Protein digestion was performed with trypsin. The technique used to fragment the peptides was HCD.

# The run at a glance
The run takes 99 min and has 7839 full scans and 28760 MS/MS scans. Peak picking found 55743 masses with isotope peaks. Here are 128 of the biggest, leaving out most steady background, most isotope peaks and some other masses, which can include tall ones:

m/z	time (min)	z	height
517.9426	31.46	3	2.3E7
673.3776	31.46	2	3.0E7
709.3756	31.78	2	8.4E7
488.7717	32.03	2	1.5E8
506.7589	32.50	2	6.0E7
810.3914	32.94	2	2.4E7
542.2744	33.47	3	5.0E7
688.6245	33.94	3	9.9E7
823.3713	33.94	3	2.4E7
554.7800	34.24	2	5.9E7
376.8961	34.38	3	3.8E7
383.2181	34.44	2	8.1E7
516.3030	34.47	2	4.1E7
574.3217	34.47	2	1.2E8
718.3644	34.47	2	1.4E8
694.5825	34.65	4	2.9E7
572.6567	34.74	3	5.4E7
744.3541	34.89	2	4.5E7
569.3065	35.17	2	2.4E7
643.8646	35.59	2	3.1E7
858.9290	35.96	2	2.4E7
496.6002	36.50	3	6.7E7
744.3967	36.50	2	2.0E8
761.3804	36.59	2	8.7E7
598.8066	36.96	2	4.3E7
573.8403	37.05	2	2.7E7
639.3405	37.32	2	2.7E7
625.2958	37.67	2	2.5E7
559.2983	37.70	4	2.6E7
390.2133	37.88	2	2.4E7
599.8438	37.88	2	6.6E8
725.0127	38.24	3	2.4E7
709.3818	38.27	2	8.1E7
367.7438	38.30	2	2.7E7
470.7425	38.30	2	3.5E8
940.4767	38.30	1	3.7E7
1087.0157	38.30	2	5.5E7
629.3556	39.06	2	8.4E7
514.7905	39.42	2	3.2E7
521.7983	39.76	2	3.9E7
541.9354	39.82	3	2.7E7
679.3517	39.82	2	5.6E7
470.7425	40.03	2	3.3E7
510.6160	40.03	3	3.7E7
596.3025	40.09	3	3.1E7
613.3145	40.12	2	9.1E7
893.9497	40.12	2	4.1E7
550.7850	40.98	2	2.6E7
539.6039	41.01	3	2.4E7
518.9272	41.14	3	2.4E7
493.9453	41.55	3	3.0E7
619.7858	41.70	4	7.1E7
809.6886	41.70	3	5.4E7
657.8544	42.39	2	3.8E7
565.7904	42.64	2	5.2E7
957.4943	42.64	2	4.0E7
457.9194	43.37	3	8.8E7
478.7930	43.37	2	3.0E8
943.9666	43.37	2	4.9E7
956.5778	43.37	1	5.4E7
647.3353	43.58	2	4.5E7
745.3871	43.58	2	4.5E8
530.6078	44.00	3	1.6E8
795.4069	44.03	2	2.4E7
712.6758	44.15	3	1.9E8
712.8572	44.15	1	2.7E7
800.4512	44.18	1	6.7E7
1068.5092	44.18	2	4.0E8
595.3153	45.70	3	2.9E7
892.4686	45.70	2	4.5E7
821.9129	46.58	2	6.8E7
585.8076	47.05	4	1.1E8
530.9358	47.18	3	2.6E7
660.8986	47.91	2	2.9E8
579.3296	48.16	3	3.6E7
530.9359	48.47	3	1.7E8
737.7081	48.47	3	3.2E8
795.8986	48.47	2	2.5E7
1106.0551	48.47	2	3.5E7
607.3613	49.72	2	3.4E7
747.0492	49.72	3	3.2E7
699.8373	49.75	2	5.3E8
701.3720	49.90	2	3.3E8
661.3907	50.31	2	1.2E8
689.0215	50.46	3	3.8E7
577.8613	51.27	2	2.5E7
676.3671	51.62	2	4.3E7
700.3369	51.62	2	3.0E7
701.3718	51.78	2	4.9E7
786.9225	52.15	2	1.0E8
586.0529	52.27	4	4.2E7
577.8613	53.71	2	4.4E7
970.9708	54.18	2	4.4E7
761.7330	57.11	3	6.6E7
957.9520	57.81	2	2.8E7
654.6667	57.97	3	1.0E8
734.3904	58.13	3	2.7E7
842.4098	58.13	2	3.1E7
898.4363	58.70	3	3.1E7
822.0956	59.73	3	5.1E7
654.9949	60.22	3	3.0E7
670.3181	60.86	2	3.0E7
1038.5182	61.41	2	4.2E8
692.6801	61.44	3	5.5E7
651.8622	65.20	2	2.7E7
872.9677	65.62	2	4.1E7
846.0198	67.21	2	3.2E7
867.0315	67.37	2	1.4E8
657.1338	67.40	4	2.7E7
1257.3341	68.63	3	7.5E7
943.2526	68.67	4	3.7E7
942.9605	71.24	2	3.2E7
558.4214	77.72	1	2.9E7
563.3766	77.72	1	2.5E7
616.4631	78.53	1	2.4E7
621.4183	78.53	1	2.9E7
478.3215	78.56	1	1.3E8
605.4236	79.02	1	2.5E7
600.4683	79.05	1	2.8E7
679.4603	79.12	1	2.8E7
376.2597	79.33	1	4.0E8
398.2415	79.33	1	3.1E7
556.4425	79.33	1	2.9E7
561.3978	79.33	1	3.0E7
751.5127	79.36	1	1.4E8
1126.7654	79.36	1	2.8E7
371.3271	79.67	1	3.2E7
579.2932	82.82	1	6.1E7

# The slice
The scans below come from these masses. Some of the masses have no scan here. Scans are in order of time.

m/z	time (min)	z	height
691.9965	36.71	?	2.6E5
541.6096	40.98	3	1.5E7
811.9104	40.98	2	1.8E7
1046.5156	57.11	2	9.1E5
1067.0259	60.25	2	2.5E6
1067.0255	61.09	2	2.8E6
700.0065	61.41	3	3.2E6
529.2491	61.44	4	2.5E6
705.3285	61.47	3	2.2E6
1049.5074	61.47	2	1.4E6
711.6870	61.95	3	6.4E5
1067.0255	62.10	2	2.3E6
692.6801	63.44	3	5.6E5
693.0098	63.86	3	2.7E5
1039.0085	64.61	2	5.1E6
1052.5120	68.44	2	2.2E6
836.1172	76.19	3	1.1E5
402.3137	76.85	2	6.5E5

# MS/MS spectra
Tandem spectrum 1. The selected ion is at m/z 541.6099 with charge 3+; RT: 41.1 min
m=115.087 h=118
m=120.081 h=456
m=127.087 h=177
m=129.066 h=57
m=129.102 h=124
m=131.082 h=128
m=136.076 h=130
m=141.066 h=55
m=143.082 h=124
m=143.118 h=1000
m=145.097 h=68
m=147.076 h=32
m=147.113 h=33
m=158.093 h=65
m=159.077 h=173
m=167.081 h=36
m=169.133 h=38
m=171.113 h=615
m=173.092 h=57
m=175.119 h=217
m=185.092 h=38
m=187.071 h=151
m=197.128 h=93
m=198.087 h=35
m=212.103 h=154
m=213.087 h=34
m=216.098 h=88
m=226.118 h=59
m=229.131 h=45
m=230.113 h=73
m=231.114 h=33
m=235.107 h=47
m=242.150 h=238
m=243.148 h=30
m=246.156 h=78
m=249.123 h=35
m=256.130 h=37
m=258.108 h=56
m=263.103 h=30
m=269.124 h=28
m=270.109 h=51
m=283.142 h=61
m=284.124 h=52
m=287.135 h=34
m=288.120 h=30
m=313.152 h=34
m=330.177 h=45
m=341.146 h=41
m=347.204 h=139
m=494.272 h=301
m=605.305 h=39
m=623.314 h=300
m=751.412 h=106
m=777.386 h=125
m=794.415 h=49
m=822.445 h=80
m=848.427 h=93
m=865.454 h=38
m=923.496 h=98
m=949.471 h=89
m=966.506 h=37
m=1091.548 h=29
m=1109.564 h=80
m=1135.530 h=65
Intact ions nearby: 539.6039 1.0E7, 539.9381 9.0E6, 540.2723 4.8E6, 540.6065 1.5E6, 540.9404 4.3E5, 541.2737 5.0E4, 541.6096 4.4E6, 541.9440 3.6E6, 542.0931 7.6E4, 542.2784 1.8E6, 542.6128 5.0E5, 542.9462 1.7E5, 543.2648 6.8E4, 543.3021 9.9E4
Top candidate: GLAASAGETAK[Carbamyl]EFTAR
Conf.: good, 90%
Annotation:
143.118	a2+
171.113	b2+
120.081	immonium F
494.272	y4+
623.314	y5+
242.150	b3+
175.119	y1+
159.077	int. AS
212.103	int. AAS-H2O
187.071	int. GE
347.204	y3+
131.082	int. AS-CO
777.386	y6-NH3+
143.082	int. AA
115.087	int. AA-CO
848.427	y7-NH3+
949.471	y8-NH3+
216.098	int. SAG
246.156	y2+
230.113	int. AAS
145.097	int. TA-CO
1135.530	y10-NH3+
158.093	y1-NH3+
129.066	int. AG
173.092	int. TA
258.108	int. AGE
141.066	int. AS-H2O
270.109	int. GET-H2O
794.415	y6+
229.131	y2-NH3+
330.177	y3-NH3+
605.305	y5-H2O+
865.454	y7+
966.506	y8+
198.087	int. SAG-H2O
249.123	int. FT
287.135	int. ASAG
231.114	int. FT-H2O
288.120	int. GET

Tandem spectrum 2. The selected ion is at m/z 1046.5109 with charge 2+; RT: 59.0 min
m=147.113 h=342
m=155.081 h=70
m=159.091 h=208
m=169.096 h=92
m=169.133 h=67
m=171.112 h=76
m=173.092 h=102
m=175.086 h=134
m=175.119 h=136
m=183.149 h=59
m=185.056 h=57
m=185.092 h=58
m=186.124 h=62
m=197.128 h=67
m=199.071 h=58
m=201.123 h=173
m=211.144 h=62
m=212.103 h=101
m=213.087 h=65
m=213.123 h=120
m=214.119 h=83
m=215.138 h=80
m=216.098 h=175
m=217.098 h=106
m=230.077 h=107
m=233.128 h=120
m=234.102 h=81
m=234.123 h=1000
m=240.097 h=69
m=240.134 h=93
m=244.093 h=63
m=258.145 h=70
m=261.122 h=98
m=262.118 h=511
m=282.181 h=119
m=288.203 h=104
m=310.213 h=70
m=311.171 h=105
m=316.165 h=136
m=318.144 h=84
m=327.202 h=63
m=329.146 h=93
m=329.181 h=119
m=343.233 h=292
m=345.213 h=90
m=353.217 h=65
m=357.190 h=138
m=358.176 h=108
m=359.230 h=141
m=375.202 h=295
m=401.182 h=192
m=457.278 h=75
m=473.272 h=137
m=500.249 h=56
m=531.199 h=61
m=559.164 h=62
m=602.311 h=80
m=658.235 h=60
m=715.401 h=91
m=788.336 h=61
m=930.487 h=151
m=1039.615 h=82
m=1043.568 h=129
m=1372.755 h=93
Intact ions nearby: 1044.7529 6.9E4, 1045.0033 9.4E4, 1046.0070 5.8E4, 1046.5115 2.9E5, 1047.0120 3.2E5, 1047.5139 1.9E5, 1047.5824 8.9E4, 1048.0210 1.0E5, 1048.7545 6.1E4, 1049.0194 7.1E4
Top candidate: NFLSGSDDNVISQIENP[Oxidation]VK
Conf.: fair, 70%
Annotation:
234.123	a2+
262.118	b2+
147.113	y1+
375.202	b3+
930.487	y8+
359.230	y3+
357.190	b3-H2O+
473.272	y4+
1043.568	y9+
329.181	int. ISQ
358.176	b3-NH3+
311.171	int. ISQ-H2O
240.134	int. LSG-H2O
329.146	int. DNV
715.401	y6+
602.311	y5+
258.145	int. LSG
327.202	int. NVI

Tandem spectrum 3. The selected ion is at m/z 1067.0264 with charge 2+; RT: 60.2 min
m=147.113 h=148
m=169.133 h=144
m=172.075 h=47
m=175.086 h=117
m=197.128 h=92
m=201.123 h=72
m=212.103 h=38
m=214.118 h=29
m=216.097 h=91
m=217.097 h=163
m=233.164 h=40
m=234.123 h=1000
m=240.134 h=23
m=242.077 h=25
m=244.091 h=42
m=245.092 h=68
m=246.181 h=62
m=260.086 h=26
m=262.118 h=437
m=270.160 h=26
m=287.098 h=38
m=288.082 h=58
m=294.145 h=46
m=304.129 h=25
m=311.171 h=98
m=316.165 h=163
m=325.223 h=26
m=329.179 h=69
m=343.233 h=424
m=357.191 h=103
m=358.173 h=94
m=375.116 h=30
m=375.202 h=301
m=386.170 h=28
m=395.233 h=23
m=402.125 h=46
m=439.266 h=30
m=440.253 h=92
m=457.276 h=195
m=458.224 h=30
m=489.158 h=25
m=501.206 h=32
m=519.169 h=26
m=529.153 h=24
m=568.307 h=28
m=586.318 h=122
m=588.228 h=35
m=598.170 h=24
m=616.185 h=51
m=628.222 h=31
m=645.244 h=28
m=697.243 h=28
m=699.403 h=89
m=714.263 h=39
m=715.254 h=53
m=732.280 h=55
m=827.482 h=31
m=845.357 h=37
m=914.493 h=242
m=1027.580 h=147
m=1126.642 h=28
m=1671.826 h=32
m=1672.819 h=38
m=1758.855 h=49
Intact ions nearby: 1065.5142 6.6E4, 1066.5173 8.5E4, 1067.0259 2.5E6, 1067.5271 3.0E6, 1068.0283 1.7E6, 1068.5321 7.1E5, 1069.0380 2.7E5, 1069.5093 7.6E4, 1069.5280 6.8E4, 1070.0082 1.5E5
Top candidate: NFLSGSD[Carbamidomethyl]DNVISQIENPVK
Conf.: tentative, 40%
Alternative assignments: NFLSGSDD[Carbamidomethyl]NVISQIENPVK (speculative, 35%)
The fragments leave the site open.
Annotation for the leading candidate:
234.123	a2+
262.118	b2+
343.233	y3+
375.202	b3+
914.493	y8+
457.276	y4+
147.113	y1+
1027.580	y9+
169.133	int. PV-CO
586.318	y5+
357.191	b3-H2O+
311.171	int. NPV
358.173	b3-NH3+
197.128	int. PV
440.253	y4-NH3+
216.097	int. SQ
699.403	y6+
201.123	int. LS
329.179	int. ISQ
245.092	b2-NH3+
246.181	y2+
288.082	int. D[Carbamidomethyl]D
1758.855	y16+
402.125	int. D[Carbamidomethyl]DN
244.091	int. EN
212.103	int. NP
1672.819	y15+ 13C
1671.826	y15+
375.116	int. SD[Carbamidomethyl]D
458.224	int. SQIE
439.266	y4-H2O+
214.118	int. NV
568.307	y5-H2O+
1126.642	y10+
260.086	int. SD[Carbamidomethyl]
325.223	y3-H2O+
242.077	int. SD[Carbamidomethyl]-H2O
489.158	int. SD[Carbamidomethyl]DN

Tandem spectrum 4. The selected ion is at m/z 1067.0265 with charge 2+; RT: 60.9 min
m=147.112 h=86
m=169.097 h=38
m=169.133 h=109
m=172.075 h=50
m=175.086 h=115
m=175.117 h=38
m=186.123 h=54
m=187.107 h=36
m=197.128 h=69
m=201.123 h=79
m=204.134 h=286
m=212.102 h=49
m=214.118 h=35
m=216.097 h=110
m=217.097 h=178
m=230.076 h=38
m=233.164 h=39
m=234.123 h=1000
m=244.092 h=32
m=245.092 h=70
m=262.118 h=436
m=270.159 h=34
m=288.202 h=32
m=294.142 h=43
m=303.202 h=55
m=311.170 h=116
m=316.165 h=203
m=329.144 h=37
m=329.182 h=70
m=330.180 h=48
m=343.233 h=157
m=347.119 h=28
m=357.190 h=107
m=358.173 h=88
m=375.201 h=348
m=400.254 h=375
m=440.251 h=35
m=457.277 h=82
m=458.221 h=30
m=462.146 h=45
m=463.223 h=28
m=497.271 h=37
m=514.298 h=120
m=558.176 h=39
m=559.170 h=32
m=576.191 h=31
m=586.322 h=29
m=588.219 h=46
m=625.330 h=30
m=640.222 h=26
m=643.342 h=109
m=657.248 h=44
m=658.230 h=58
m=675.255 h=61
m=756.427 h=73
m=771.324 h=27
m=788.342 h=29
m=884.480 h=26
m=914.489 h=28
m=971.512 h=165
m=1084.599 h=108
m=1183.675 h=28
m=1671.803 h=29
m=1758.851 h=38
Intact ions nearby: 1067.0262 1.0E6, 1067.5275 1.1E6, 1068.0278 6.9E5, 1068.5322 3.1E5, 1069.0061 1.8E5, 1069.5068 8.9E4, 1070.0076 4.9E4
Top candidate: NFLSGSDDNVISQIENPVK[Carbamidomethyl]
Conf.: fair, 75%
Annotation:
234.123	a2+
262.118	b2+
400.254	y3+
375.201	b3+
204.134	y1+
971.512	y8+
514.298	y4+
311.170	int. NPV
216.097	int. SQ
643.342	y5+
169.133	int. PV-CO
1084.599	y9+
357.190	b3-H2O+
358.173	b3-NH3+
201.123	int. LS
756.427	y6+
245.092	b2-NH3+
329.182	int. ISQ
197.128	int. PV
303.202	y2+
186.123	y1-H2O+
212.102	int. NP
1758.851	y16+
230.076	int. DN
329.144	int. DNV
497.271	y4-NH3+
187.107	y1-NH3+
214.118	int. NV
244.092	int. EN
625.330	y5-H2O+
458.221	int. SQIE
1671.803	y15+
1183.675	y10+
347.119	int. SGSD
884.480	y7+

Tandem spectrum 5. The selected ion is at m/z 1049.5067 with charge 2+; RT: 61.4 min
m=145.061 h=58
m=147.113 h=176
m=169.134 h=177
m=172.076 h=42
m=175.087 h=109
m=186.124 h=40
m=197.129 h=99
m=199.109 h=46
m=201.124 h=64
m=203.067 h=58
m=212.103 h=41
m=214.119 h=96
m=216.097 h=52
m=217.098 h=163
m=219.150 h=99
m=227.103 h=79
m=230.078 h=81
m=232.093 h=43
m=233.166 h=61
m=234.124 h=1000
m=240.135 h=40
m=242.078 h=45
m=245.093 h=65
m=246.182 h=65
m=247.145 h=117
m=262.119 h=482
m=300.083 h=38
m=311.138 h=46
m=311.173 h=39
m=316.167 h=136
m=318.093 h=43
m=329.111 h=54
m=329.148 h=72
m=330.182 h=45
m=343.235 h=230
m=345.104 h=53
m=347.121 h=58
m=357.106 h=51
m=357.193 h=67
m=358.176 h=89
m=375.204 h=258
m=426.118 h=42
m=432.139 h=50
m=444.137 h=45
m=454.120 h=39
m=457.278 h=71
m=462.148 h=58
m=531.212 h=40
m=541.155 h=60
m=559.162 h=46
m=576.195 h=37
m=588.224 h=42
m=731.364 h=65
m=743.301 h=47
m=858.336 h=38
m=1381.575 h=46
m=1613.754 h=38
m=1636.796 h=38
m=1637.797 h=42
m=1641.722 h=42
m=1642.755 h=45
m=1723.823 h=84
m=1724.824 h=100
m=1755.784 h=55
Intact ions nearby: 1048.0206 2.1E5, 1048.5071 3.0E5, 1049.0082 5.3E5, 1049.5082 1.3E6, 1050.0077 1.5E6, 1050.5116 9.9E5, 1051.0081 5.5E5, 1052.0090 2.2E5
Top candidate: NFLSGSDDNVISQIENPVK plus a sodium ion in place of a proton (+21.982 Da), site not determined
Conf.: good, 90%
Annotation:
234.124	a2+
262.119	b2+
375.204	b3+
343.235	y3+
169.134	int. PV-CO
147.113	y1+
1724.824	y16+ 13C
197.129	int. PV
214.119	int. NV
358.176	b3-NH3+
1723.823	y16+
230.078	int. DN
329.148	int. DNV
457.278	y4+
357.193	b3-H2O+
245.093	b2-NH3+
246.182	y2+
201.124	int. LS
145.061	int. SG
1755.784	b16+
216.097	int. SQ
743.301	b7+
232.093	int. SGS
1637.797	y15+ 13C
212.103	int. NP
186.124	int. NV-CO
454.120	int. SD[Cation:Na]DN
311.173	int. NPV
1636.796	y15+

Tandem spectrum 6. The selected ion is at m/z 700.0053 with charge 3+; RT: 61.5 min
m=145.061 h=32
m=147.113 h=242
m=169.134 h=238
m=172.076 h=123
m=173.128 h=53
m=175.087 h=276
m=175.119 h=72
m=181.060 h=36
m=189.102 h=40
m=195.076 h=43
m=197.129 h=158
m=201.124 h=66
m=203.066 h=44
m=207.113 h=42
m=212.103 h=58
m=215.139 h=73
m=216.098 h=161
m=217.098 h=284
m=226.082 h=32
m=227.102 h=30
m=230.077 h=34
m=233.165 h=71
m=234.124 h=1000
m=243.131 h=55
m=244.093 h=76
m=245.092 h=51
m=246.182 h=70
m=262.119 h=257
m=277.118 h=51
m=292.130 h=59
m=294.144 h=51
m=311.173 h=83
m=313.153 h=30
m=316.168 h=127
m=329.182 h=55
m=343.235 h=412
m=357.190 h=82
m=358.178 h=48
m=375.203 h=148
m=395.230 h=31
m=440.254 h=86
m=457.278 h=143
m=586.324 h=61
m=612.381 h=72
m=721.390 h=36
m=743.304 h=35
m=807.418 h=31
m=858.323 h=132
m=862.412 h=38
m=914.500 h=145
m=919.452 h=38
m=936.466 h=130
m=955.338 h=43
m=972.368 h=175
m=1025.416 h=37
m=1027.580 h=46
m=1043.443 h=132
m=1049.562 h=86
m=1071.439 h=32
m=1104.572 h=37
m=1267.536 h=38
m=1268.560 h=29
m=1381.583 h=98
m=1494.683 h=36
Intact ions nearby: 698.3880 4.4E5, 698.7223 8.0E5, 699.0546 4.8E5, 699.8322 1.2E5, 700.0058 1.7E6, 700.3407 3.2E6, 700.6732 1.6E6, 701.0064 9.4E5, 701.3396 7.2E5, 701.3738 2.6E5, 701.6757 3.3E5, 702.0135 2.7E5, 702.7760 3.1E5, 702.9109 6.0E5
Same neutral mass as scan 5, in a different charge state and at about the same time. Shared peaks include that scan's b2+, b3+, b7+, y1+, y2+, y3+ and y4+.
Top candidate: NFLSGSDDNVISQIENPVK with a sodium ion in place of a proton (+21.982 Da) (unlocalised)
Conf.: good, 90%
Annotation:
234.124	a2+
343.235	y3+
262.119	b2+
147.113	y1+
169.134	int. PV-CO
972.368	b9+
216.098	int. SQ
197.129	int. PV
375.203	b3+
914.500	y8+
457.278	y4+
1043.443	a10+
858.323	b8+
440.254	y4-NH3+
311.173	int. NPV
357.190	b3-H2O+
244.093	int. EN
246.182	y2+
201.124	int. LS
586.324	y5+
212.103	int. NP
329.182	int. ISQ
173.128	int. LS-CO
245.092	b2-NH3+
358.178	b3-NH3+
1027.580	y9+
955.338	b9-NH3+
862.412	y16++
1494.683	b14-H2O+
743.304	b7+
230.077	int. DN
145.061	int. SG
226.082	int. EN-H2O
1071.439	b10+

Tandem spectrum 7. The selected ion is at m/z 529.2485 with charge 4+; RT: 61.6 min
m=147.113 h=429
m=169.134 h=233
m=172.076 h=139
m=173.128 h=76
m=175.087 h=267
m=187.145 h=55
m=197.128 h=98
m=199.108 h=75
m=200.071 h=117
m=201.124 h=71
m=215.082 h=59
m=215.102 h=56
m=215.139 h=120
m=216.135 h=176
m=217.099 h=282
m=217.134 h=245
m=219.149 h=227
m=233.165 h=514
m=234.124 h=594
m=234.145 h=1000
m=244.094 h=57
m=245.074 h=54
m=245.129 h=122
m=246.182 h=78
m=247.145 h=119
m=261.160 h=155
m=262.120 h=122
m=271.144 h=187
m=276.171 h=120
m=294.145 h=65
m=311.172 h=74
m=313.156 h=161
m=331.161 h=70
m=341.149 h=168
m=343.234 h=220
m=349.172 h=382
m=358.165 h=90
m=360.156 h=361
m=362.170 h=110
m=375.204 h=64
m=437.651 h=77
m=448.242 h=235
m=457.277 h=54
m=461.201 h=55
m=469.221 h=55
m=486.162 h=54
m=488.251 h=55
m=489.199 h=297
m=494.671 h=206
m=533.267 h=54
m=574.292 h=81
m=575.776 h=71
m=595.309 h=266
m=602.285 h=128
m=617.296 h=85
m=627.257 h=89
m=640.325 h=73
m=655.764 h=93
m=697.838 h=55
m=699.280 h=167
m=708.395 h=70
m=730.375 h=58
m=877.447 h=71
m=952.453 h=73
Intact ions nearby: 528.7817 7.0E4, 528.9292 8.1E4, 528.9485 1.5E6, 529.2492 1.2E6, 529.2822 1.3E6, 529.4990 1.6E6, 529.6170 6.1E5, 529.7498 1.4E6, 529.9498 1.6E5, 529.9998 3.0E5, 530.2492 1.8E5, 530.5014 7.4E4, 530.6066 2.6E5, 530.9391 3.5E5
Top candidate: NFLSGSDDNVISQIENPVK, carrying a calcium ion in place of two protons (+37.947 Da) at an undetermined site
Conf.: tentative, 40%
Annotation:
234.124	a2+
147.113	y1+
343.234	y3+
262.120	b2+
574.292	y10-NH3++
246.182	y2+
375.204	b3+
533.267	y9++
457.277	y4+

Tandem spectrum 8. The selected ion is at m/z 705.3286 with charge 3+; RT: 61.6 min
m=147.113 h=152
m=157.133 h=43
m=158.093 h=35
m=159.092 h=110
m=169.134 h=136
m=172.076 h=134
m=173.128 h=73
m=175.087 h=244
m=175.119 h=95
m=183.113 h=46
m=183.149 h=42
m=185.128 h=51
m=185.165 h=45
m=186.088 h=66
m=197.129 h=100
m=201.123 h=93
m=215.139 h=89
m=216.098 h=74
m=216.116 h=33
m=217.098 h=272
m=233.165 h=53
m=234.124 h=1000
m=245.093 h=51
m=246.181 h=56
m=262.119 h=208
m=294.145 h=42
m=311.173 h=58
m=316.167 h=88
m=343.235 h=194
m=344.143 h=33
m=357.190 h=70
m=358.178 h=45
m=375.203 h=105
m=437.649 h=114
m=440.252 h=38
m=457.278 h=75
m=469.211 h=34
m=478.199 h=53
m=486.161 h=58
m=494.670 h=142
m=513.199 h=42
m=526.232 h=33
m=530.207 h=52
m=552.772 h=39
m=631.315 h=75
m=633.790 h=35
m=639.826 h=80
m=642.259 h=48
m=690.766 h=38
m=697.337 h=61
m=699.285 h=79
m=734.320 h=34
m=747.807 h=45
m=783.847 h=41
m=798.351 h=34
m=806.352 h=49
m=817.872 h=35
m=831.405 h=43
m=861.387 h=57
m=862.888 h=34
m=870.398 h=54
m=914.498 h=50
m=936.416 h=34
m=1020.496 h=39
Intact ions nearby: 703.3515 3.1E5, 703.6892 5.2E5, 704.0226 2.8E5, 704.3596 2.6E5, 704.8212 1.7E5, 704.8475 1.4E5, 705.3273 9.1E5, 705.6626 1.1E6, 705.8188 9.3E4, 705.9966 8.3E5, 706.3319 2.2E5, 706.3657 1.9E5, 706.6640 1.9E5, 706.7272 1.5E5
Relative to scan 5, this peptide measures about 15.97 Da heavier. Recurring here: that scan's b2+, b3+, y1+, y2+, y3+ and y4+.
Top candidate: NFLSGSDDNVISQIENPVK and a calcium ion in place of two protons (+37.947 Da), position not fixed by the fragments
Conf.: good, 90%
Annotation:
234.124	a2+
262.119	b2+
343.235	y3+
147.113	y1+
169.134	int. PV-CO
375.203	b3+
197.129	int. PV
201.123	int. LS
639.826	y11++
457.278	y4+
631.315	y11-NH3++
216.098	int. SQ
173.128	int. LS-CO
357.190	b3-H2O+
697.337	y12++
311.173	int. NPV
861.387	y16-H2O++
246.181	y2+
870.398	y16++
245.093	b2-NH3+
183.113	int. LS-H2O
358.178	b3-NH3+
440.252	y4-NH3+
817.872	y15-H2O++

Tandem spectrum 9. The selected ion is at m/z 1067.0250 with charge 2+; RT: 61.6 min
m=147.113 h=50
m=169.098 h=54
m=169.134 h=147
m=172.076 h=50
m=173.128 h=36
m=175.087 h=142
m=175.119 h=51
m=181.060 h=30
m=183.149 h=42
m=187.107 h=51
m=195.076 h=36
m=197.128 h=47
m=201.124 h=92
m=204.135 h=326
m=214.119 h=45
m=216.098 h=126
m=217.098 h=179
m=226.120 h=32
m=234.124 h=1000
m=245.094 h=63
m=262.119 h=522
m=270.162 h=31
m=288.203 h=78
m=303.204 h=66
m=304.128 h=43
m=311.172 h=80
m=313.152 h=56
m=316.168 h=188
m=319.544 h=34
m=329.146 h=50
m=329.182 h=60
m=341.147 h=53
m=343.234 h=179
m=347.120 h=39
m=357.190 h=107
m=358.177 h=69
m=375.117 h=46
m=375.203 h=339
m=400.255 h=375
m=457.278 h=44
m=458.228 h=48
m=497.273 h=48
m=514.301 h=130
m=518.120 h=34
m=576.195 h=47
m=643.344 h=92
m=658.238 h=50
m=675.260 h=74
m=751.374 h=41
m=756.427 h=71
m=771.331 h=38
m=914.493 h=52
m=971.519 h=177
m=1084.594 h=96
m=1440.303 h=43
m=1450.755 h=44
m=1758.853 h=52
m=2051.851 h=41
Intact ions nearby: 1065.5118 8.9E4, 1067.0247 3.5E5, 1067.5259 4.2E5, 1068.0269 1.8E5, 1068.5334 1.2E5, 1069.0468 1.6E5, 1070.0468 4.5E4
Relative to scan 5, this peptide measures about 35.04 Da heavier. Recurring here: that scan's b2+ and b3+. Shifted by that mass: that scan's y16+ to 1758.853.
Top candidate: NFLSGSDDNVISQIENPVK[Carbamidomethyl]
Conf.: fair, 75%
Annotation:
234.124	a2+
262.119	b2+
400.255	y3+
375.203	b3+
204.135	y1+
971.519	y8+
169.134	int. PV-CO
514.301	y4+
216.098	int. SQ
357.190	b3-H2O+
1084.594	y9+
201.124	int. LS
643.344	y5+
311.172	int. NPV
756.427	y6+
358.177	b3-NH3+
303.204	y2+
245.094	b2-NH3+
329.182	int. ISQ
341.147	int. ENP
1758.853	y16+
187.107	y1-NH3+
329.146	int. DNV
458.228	int. SQIE
497.273	y4-NH3+
197.128	int. PV
375.117	int. GSDD
214.119	int. NV
347.120	int. SGSD
173.128	int. LS-CO

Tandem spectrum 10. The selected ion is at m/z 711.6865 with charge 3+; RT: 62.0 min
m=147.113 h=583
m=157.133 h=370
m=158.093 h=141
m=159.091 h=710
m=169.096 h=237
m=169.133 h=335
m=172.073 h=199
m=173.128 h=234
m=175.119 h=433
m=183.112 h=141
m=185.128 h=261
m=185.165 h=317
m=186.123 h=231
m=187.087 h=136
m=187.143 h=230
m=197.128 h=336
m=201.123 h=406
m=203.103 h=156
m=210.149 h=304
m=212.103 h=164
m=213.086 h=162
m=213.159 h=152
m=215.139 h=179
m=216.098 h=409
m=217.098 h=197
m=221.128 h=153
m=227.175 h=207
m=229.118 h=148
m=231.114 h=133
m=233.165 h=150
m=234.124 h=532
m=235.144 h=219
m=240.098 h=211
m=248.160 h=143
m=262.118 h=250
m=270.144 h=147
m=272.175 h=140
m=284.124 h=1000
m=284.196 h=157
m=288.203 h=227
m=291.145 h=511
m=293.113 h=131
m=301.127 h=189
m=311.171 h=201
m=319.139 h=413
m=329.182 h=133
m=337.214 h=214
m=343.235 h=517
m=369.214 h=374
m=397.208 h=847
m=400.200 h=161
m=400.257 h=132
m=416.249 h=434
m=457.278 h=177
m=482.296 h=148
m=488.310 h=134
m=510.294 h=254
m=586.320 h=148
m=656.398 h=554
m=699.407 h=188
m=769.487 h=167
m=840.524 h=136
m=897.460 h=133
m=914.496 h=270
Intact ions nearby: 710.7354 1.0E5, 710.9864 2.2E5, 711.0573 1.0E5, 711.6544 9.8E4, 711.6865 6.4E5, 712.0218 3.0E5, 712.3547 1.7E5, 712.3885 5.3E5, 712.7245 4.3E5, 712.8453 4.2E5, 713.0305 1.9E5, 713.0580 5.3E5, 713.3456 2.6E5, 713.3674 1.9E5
Top candidate: [Carbamidomethyl]-NFLSGSDDNVISQIENPVK
Conf.: speculative, 35%
Annotation:
147.113	y1+
343.235	y3+
291.145	a2+
319.139	b2+
914.496	y8+
172.073	b1+
301.127	b2-H2O+
699.407	y6+
457.278	y4+
586.320	y5+
897.460	y8-NH3+

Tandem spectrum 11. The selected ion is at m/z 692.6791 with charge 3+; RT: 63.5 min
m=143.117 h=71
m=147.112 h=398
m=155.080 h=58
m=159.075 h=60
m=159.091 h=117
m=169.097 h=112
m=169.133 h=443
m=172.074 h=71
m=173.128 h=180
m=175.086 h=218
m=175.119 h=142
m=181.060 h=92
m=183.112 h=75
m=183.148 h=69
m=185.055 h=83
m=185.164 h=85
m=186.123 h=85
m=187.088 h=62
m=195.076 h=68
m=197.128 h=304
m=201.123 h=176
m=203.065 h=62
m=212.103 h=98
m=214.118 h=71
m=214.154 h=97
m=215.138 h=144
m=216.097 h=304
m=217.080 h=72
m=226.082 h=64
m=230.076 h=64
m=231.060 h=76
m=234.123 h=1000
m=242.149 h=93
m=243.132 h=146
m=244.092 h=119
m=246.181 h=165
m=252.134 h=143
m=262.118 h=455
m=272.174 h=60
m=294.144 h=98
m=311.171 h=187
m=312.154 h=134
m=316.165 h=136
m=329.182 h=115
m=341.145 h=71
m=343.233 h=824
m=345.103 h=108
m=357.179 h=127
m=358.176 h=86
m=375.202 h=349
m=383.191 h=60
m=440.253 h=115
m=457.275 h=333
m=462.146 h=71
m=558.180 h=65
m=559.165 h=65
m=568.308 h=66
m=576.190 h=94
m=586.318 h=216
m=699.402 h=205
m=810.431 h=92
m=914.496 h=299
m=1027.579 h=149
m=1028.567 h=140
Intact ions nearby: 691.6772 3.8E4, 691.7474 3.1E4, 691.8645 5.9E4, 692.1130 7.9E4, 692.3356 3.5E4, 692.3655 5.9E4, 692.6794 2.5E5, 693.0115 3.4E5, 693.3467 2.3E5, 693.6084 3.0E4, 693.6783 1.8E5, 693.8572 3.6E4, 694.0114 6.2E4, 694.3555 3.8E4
Relative to scan 6, the neutral mass is about 21.98 Da lighter. Shared peaks include that scan's b3+, y1+, y2+, y3+, y4+, y5+, y8+ and y9+.
Top candidate: NFLSGSDDNVISQIENPVK
Conf.: firm, 99%
Annotation:
234.123	a2+
343.233	y3+
262.118	b2+
169.133	int. PV-CO
147.112	y1+
375.202	b3+
457.275	y4+
197.128	int. PV
216.097	int. SQ
914.496	y8+
586.318	y5+
699.402	y6+
311.171	int. NPV
173.128	int. LS-CO
201.123	int. LS
246.181	y2+
1027.579	y9+
243.132	int. IE
215.138	int. IE-CO
357.179	int. IEN
244.092	int. EN
329.182	int. ISQ
440.253	y4-NH3+
345.103	int. DDN
212.103	int. NP
214.154	int. QI-CO
242.149	int. QI
810.431	y7-NH3+
358.176	b3-NH3+
186.123	int. NV-CO
185.055	int. SD-H2O
231.060	int. DD
183.112	int. LS-H2O
214.118	int. NV
341.145	int. ENP
568.308	y5-H2O+
230.076	int. DN
226.082	int. EN-H2O
203.065	int. SD

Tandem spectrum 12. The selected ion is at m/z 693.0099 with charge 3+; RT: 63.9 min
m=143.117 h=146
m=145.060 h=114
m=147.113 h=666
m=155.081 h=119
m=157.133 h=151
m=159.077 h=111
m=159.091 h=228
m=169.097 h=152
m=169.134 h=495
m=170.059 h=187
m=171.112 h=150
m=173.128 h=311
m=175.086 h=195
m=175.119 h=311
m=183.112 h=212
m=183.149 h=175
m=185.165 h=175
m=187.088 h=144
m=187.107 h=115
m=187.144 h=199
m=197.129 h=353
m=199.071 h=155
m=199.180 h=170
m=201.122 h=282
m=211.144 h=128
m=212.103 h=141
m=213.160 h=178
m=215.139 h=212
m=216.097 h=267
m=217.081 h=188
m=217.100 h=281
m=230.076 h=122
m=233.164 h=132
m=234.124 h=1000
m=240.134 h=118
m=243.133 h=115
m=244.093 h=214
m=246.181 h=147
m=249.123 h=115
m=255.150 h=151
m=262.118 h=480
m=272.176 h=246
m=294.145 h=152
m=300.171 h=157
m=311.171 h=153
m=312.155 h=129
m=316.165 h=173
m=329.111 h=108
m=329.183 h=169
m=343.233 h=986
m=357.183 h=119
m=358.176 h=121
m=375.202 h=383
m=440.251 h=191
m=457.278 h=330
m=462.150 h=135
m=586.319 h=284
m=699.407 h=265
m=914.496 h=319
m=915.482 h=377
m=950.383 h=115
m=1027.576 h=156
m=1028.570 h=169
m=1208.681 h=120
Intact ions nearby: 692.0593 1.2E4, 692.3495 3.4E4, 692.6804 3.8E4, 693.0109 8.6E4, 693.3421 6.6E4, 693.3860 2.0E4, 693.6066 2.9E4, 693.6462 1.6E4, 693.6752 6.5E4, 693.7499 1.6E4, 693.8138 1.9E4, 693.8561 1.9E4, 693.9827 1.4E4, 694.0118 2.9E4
Relative to scan 11, this peptide measures about 0.99 Da heavier. Recurring here: that scan's b2+, b3+, y1+, y2+, y3+, y4+, y5+ and y6+. Shifted by that mass: that scan's y8+ to 915.482, y9+ to 1028.570.
Top candidate: NFLSGSDDNVISQ[Deamidated]IENPVK
Conf.: tentative, 55%
Alternative assignments: NFLSGSDDNVISQIENPVK via the M+1 peak (speculative, 35%); NFLSGSDDN[Deamidated]VISQIENPVK (speculative, 5%)
Annotation for the leading candidate:
234.124	a2+
343.233	y3+
147.113	y1+
262.118	b2+
375.202	b3+
915.482	y8+
457.278	y4+
586.319	y5+
699.407	y6+
440.251	y4-NH3+
1028.570	y9+
311.171	int. NPV
246.181	y2+
358.176	b3-NH3+
950.383	b9+

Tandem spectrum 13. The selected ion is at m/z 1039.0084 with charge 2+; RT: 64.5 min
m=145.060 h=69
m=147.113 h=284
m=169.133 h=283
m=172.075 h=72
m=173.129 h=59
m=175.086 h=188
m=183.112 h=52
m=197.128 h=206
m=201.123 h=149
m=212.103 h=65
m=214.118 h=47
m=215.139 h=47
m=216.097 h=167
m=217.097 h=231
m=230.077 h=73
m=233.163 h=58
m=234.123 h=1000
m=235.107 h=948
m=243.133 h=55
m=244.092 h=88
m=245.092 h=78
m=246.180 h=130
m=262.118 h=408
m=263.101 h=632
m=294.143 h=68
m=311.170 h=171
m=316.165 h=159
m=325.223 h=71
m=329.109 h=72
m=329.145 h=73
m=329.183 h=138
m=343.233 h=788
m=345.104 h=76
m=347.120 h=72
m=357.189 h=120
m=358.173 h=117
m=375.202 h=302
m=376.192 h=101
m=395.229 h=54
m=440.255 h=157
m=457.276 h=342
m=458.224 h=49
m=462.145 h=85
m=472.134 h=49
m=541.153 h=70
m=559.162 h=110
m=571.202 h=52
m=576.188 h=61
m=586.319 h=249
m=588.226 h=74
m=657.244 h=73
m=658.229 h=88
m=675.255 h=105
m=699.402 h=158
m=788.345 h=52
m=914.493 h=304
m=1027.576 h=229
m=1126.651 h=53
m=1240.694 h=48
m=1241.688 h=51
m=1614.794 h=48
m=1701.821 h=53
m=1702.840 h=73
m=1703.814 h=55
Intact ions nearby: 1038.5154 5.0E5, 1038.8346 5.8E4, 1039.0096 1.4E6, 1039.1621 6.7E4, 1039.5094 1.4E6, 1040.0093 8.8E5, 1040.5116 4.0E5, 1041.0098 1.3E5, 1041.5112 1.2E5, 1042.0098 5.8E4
Top candidate: NFLSGSDDNVISQIENPVK via the M+1 peak
Conf.: tentative, 45%
Alternative assignments: N[Deamidated]FLSGSDDNVISQIENPVK (speculative, 20%); NFLSGSDDN[Deamidated]VISQIENPVK (speculative, 15%)
Annotation for the leading candidate:
234.123	a2+
343.233	y3+
262.118	b2+
457.276	y4+
914.493	y8+
375.202	b3+
147.113	y1+
169.133	int. PV-CO
586.319	y5+
1027.576	y9+
197.128	int. PV
311.170	int. NPV
216.097	int. SQ
699.402	y6+
201.123	int. LS
329.183	int. ISQ
246.180	y2+
357.189	b3-H2O+
358.173	b3-NH3+
244.092	int. EN
245.092	b2-NH3+
345.104	int. DDN
230.077	int. DN
329.145	int. DNV
347.120	int. SGSD
325.223	y3-H2O+
145.060	int. SG
212.103	int. NP
173.129	int. LS-CO
243.133	int. IE
1701.821	y16+
1126.651	y10+
183.112	int. LS-H2O
1241.688	y11+ 13C
458.224	int. SQIE
1614.794	y15+
1240.694	y11+
215.139	int. IE-CO
214.118	int. NV

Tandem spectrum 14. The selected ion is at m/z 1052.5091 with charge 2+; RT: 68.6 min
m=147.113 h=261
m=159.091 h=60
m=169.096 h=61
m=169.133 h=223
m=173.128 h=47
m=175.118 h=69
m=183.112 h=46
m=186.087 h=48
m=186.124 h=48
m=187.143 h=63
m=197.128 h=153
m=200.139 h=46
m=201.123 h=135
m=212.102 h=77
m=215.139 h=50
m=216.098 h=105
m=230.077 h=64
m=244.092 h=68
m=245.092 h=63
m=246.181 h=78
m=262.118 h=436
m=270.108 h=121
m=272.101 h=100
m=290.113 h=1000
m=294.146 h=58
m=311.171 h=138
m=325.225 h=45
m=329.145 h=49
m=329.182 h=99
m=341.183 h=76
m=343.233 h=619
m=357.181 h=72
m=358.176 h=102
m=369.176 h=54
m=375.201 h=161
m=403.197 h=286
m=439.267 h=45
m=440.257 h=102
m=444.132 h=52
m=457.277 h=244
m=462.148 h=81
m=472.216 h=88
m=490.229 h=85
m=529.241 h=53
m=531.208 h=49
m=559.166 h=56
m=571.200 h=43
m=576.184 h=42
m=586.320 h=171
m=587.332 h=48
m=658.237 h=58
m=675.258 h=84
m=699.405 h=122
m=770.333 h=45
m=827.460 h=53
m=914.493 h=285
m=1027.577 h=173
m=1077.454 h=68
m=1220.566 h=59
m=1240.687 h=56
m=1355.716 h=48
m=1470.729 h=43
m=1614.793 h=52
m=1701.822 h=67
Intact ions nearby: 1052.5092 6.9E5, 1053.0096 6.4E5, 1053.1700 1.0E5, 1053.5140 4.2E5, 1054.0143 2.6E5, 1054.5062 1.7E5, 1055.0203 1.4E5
Relative to scan 11, the neutral mass is about 27.99 Da heavier. Shared peaks include scan 11's y1+, y2+, y3+, y4+, y5+, y6+, y8+ and y9+. Shifted by that mass: that scan's b2+ to 290.113, b3+ to 403.197.
Top candidate: [Formyl]-NFLSGSDDNVISQIENPVK
Conf.: fair, 75%
Annotation:
290.113	b2+
343.233	y3+
262.118	a2+
403.197	b3+
914.493	y8+
147.113	y1+
457.277	y4+
169.133	int. PV-CO
1027.577	y9+
586.320	y5+
375.201	a3+
197.128	int. PV
311.171	int. NPV
201.123	int. LS
699.405	y6+
216.098	int. SQ
272.101	b2-H2O+
329.182	int. ISQ
472.216	b4-H2O+
490.229	b4+
246.181	y2+
212.102	int. NP
244.092	int. EN
1077.454	b10+
1701.822	y16+
230.077	int. DN
1240.687	y11+
827.460	y7+
529.241	b5-H2O+
1614.793	y15+
329.145	int. DNV
1355.716	y12+
173.128	int. LS-CO
183.112	int. LS-H2O
439.267	y4-H2O+
325.225	y3-H2O+
1470.729	y13+

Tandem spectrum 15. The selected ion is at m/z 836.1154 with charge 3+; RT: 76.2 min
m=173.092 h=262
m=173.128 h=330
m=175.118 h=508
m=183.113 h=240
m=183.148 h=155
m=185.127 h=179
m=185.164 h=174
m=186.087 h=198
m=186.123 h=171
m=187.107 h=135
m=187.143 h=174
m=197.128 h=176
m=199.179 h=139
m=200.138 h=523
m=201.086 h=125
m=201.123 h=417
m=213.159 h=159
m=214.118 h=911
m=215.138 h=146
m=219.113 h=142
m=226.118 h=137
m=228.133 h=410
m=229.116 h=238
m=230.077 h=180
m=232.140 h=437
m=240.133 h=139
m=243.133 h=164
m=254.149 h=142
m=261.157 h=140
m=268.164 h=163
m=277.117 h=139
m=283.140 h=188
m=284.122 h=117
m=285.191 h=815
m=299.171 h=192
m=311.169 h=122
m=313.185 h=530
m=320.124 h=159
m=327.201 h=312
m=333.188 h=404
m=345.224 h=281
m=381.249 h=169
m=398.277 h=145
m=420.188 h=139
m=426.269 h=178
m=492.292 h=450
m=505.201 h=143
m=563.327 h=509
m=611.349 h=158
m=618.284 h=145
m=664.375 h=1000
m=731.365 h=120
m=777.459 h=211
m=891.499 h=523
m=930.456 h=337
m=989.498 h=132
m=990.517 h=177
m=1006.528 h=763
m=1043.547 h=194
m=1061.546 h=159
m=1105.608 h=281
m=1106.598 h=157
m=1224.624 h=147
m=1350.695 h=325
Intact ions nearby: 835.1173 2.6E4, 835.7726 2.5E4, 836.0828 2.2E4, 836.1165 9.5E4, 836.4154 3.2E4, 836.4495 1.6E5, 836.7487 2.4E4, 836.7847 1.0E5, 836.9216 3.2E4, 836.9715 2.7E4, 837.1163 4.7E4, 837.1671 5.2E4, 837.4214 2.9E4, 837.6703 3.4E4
Top candidate: VGGVIGQGFDILGSTVDNLTAFLGR
Conf.: tentative, 50%
Alternative assignments: VGGVIGQGFDIIGSTVDNLTAFLGR (tentative, 50%)
The I/L forms fit the peaks equally well.
Annotation for the leading candidate:
664.375	y6+
214.118	b3+
285.191	a4+
1006.528	y9+
313.185	b4+
200.138	int. NL-CO
891.499	y8+
563.327	y5+
175.118	y1+
492.292	y4+
232.140	y2+
201.123	int. TV
228.133	int. NL
930.456	b10+
173.128	int. TV-CO
1350.695	y13+
327.201	int. GGVI
345.224	y3+
173.092	int. TA
183.113	int. TV-H2O
229.116	int. DI
777.459	y7+
186.087	int. GQ
1043.547	b11+
299.171	int. IGQ
230.077	int. DN
426.269	b5+
197.128	int. LT-H2O
185.164	int. VI-CO
187.143	int. LT-CO
186.123	a3+
213.159	int. VI
320.124	int. GFD
611.349	b7+
215.138	int. LT
398.277	a5+
219.113	int. AF
261.157	int. FL
989.498	y9-NH3+

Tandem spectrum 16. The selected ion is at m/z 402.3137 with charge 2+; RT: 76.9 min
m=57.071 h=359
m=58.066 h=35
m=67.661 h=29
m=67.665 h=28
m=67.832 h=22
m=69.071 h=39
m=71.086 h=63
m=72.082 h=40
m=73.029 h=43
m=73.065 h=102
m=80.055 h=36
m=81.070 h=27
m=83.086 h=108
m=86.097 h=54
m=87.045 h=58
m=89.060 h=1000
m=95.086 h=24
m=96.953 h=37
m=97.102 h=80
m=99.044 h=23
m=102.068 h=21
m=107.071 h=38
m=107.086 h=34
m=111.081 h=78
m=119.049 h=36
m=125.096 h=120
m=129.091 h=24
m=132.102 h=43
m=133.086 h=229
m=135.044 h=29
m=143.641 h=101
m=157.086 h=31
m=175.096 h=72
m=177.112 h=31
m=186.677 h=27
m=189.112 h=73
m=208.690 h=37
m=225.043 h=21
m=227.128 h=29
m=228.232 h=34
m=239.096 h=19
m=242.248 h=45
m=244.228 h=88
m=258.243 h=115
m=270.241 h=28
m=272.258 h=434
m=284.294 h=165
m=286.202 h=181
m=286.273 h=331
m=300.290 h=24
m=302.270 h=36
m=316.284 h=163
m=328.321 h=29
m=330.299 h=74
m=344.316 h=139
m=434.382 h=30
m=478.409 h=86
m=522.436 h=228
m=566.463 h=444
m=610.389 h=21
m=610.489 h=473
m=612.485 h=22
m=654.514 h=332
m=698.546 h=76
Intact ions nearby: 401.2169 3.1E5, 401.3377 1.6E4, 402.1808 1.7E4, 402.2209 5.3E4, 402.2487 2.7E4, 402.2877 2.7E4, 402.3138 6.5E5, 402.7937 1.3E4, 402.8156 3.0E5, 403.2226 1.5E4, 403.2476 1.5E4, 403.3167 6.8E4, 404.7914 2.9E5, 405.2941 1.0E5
Top candidate: unassigned

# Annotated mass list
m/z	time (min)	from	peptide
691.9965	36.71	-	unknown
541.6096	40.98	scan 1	GLAASAGETAK[Carbamyl]EFTAR
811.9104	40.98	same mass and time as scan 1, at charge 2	GLAASAGETAK[Carbamyl]EFTAR
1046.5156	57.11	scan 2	NFLSGSDDNVISQIENP[Oxidation]VK (uncertain)
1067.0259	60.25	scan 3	NFLSGSD[Carbamidomethyl]DNVISQIENPVK (only a guess)
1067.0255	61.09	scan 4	NFLSGSDDNVISQIENPVK[Carbamidomethyl] (uncertain)
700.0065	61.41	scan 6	NFLSGSDDNVISQIENPVK plus a sodium ion in place of a proton (+21.982 Da), site not determined
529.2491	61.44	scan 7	NFLSGSDDNVISQIENPVK + a calcium ion in place of two protons (+37.947 Da) (site open) (only a guess)
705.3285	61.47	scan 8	NFLSGSDDNVISQIENPVK + a calcium ion in place of two protons (+37.947 Da) (site open)
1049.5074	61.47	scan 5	NFLSGSDDNVISQIENPVK + a sodium ion in place of a proton (+21.982 Da) (site open)
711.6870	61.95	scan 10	[Carbamidomethyl]-NFLSGSDDNVISQIENPVK (only a guess)
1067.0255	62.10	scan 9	NFLSGSDDNVISQIENPVK[Carbamidomethyl] (uncertain)
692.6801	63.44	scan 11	NFLSGSDDNVISQIENPVK
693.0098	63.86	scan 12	NFLSGSDDNVISQ[Deamidated]IENPVK (modification uncertain)
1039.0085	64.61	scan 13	NFLSGSDDNVISQIENPVK via the M+1 peak (only a guess)
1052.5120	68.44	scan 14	[Formyl]-NFLSGSDDNVISQIENPVK (uncertain)
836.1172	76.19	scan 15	VGGVIGQGFDILGSTVDNLTAFLGR (I or L uncertain)
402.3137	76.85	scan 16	unknown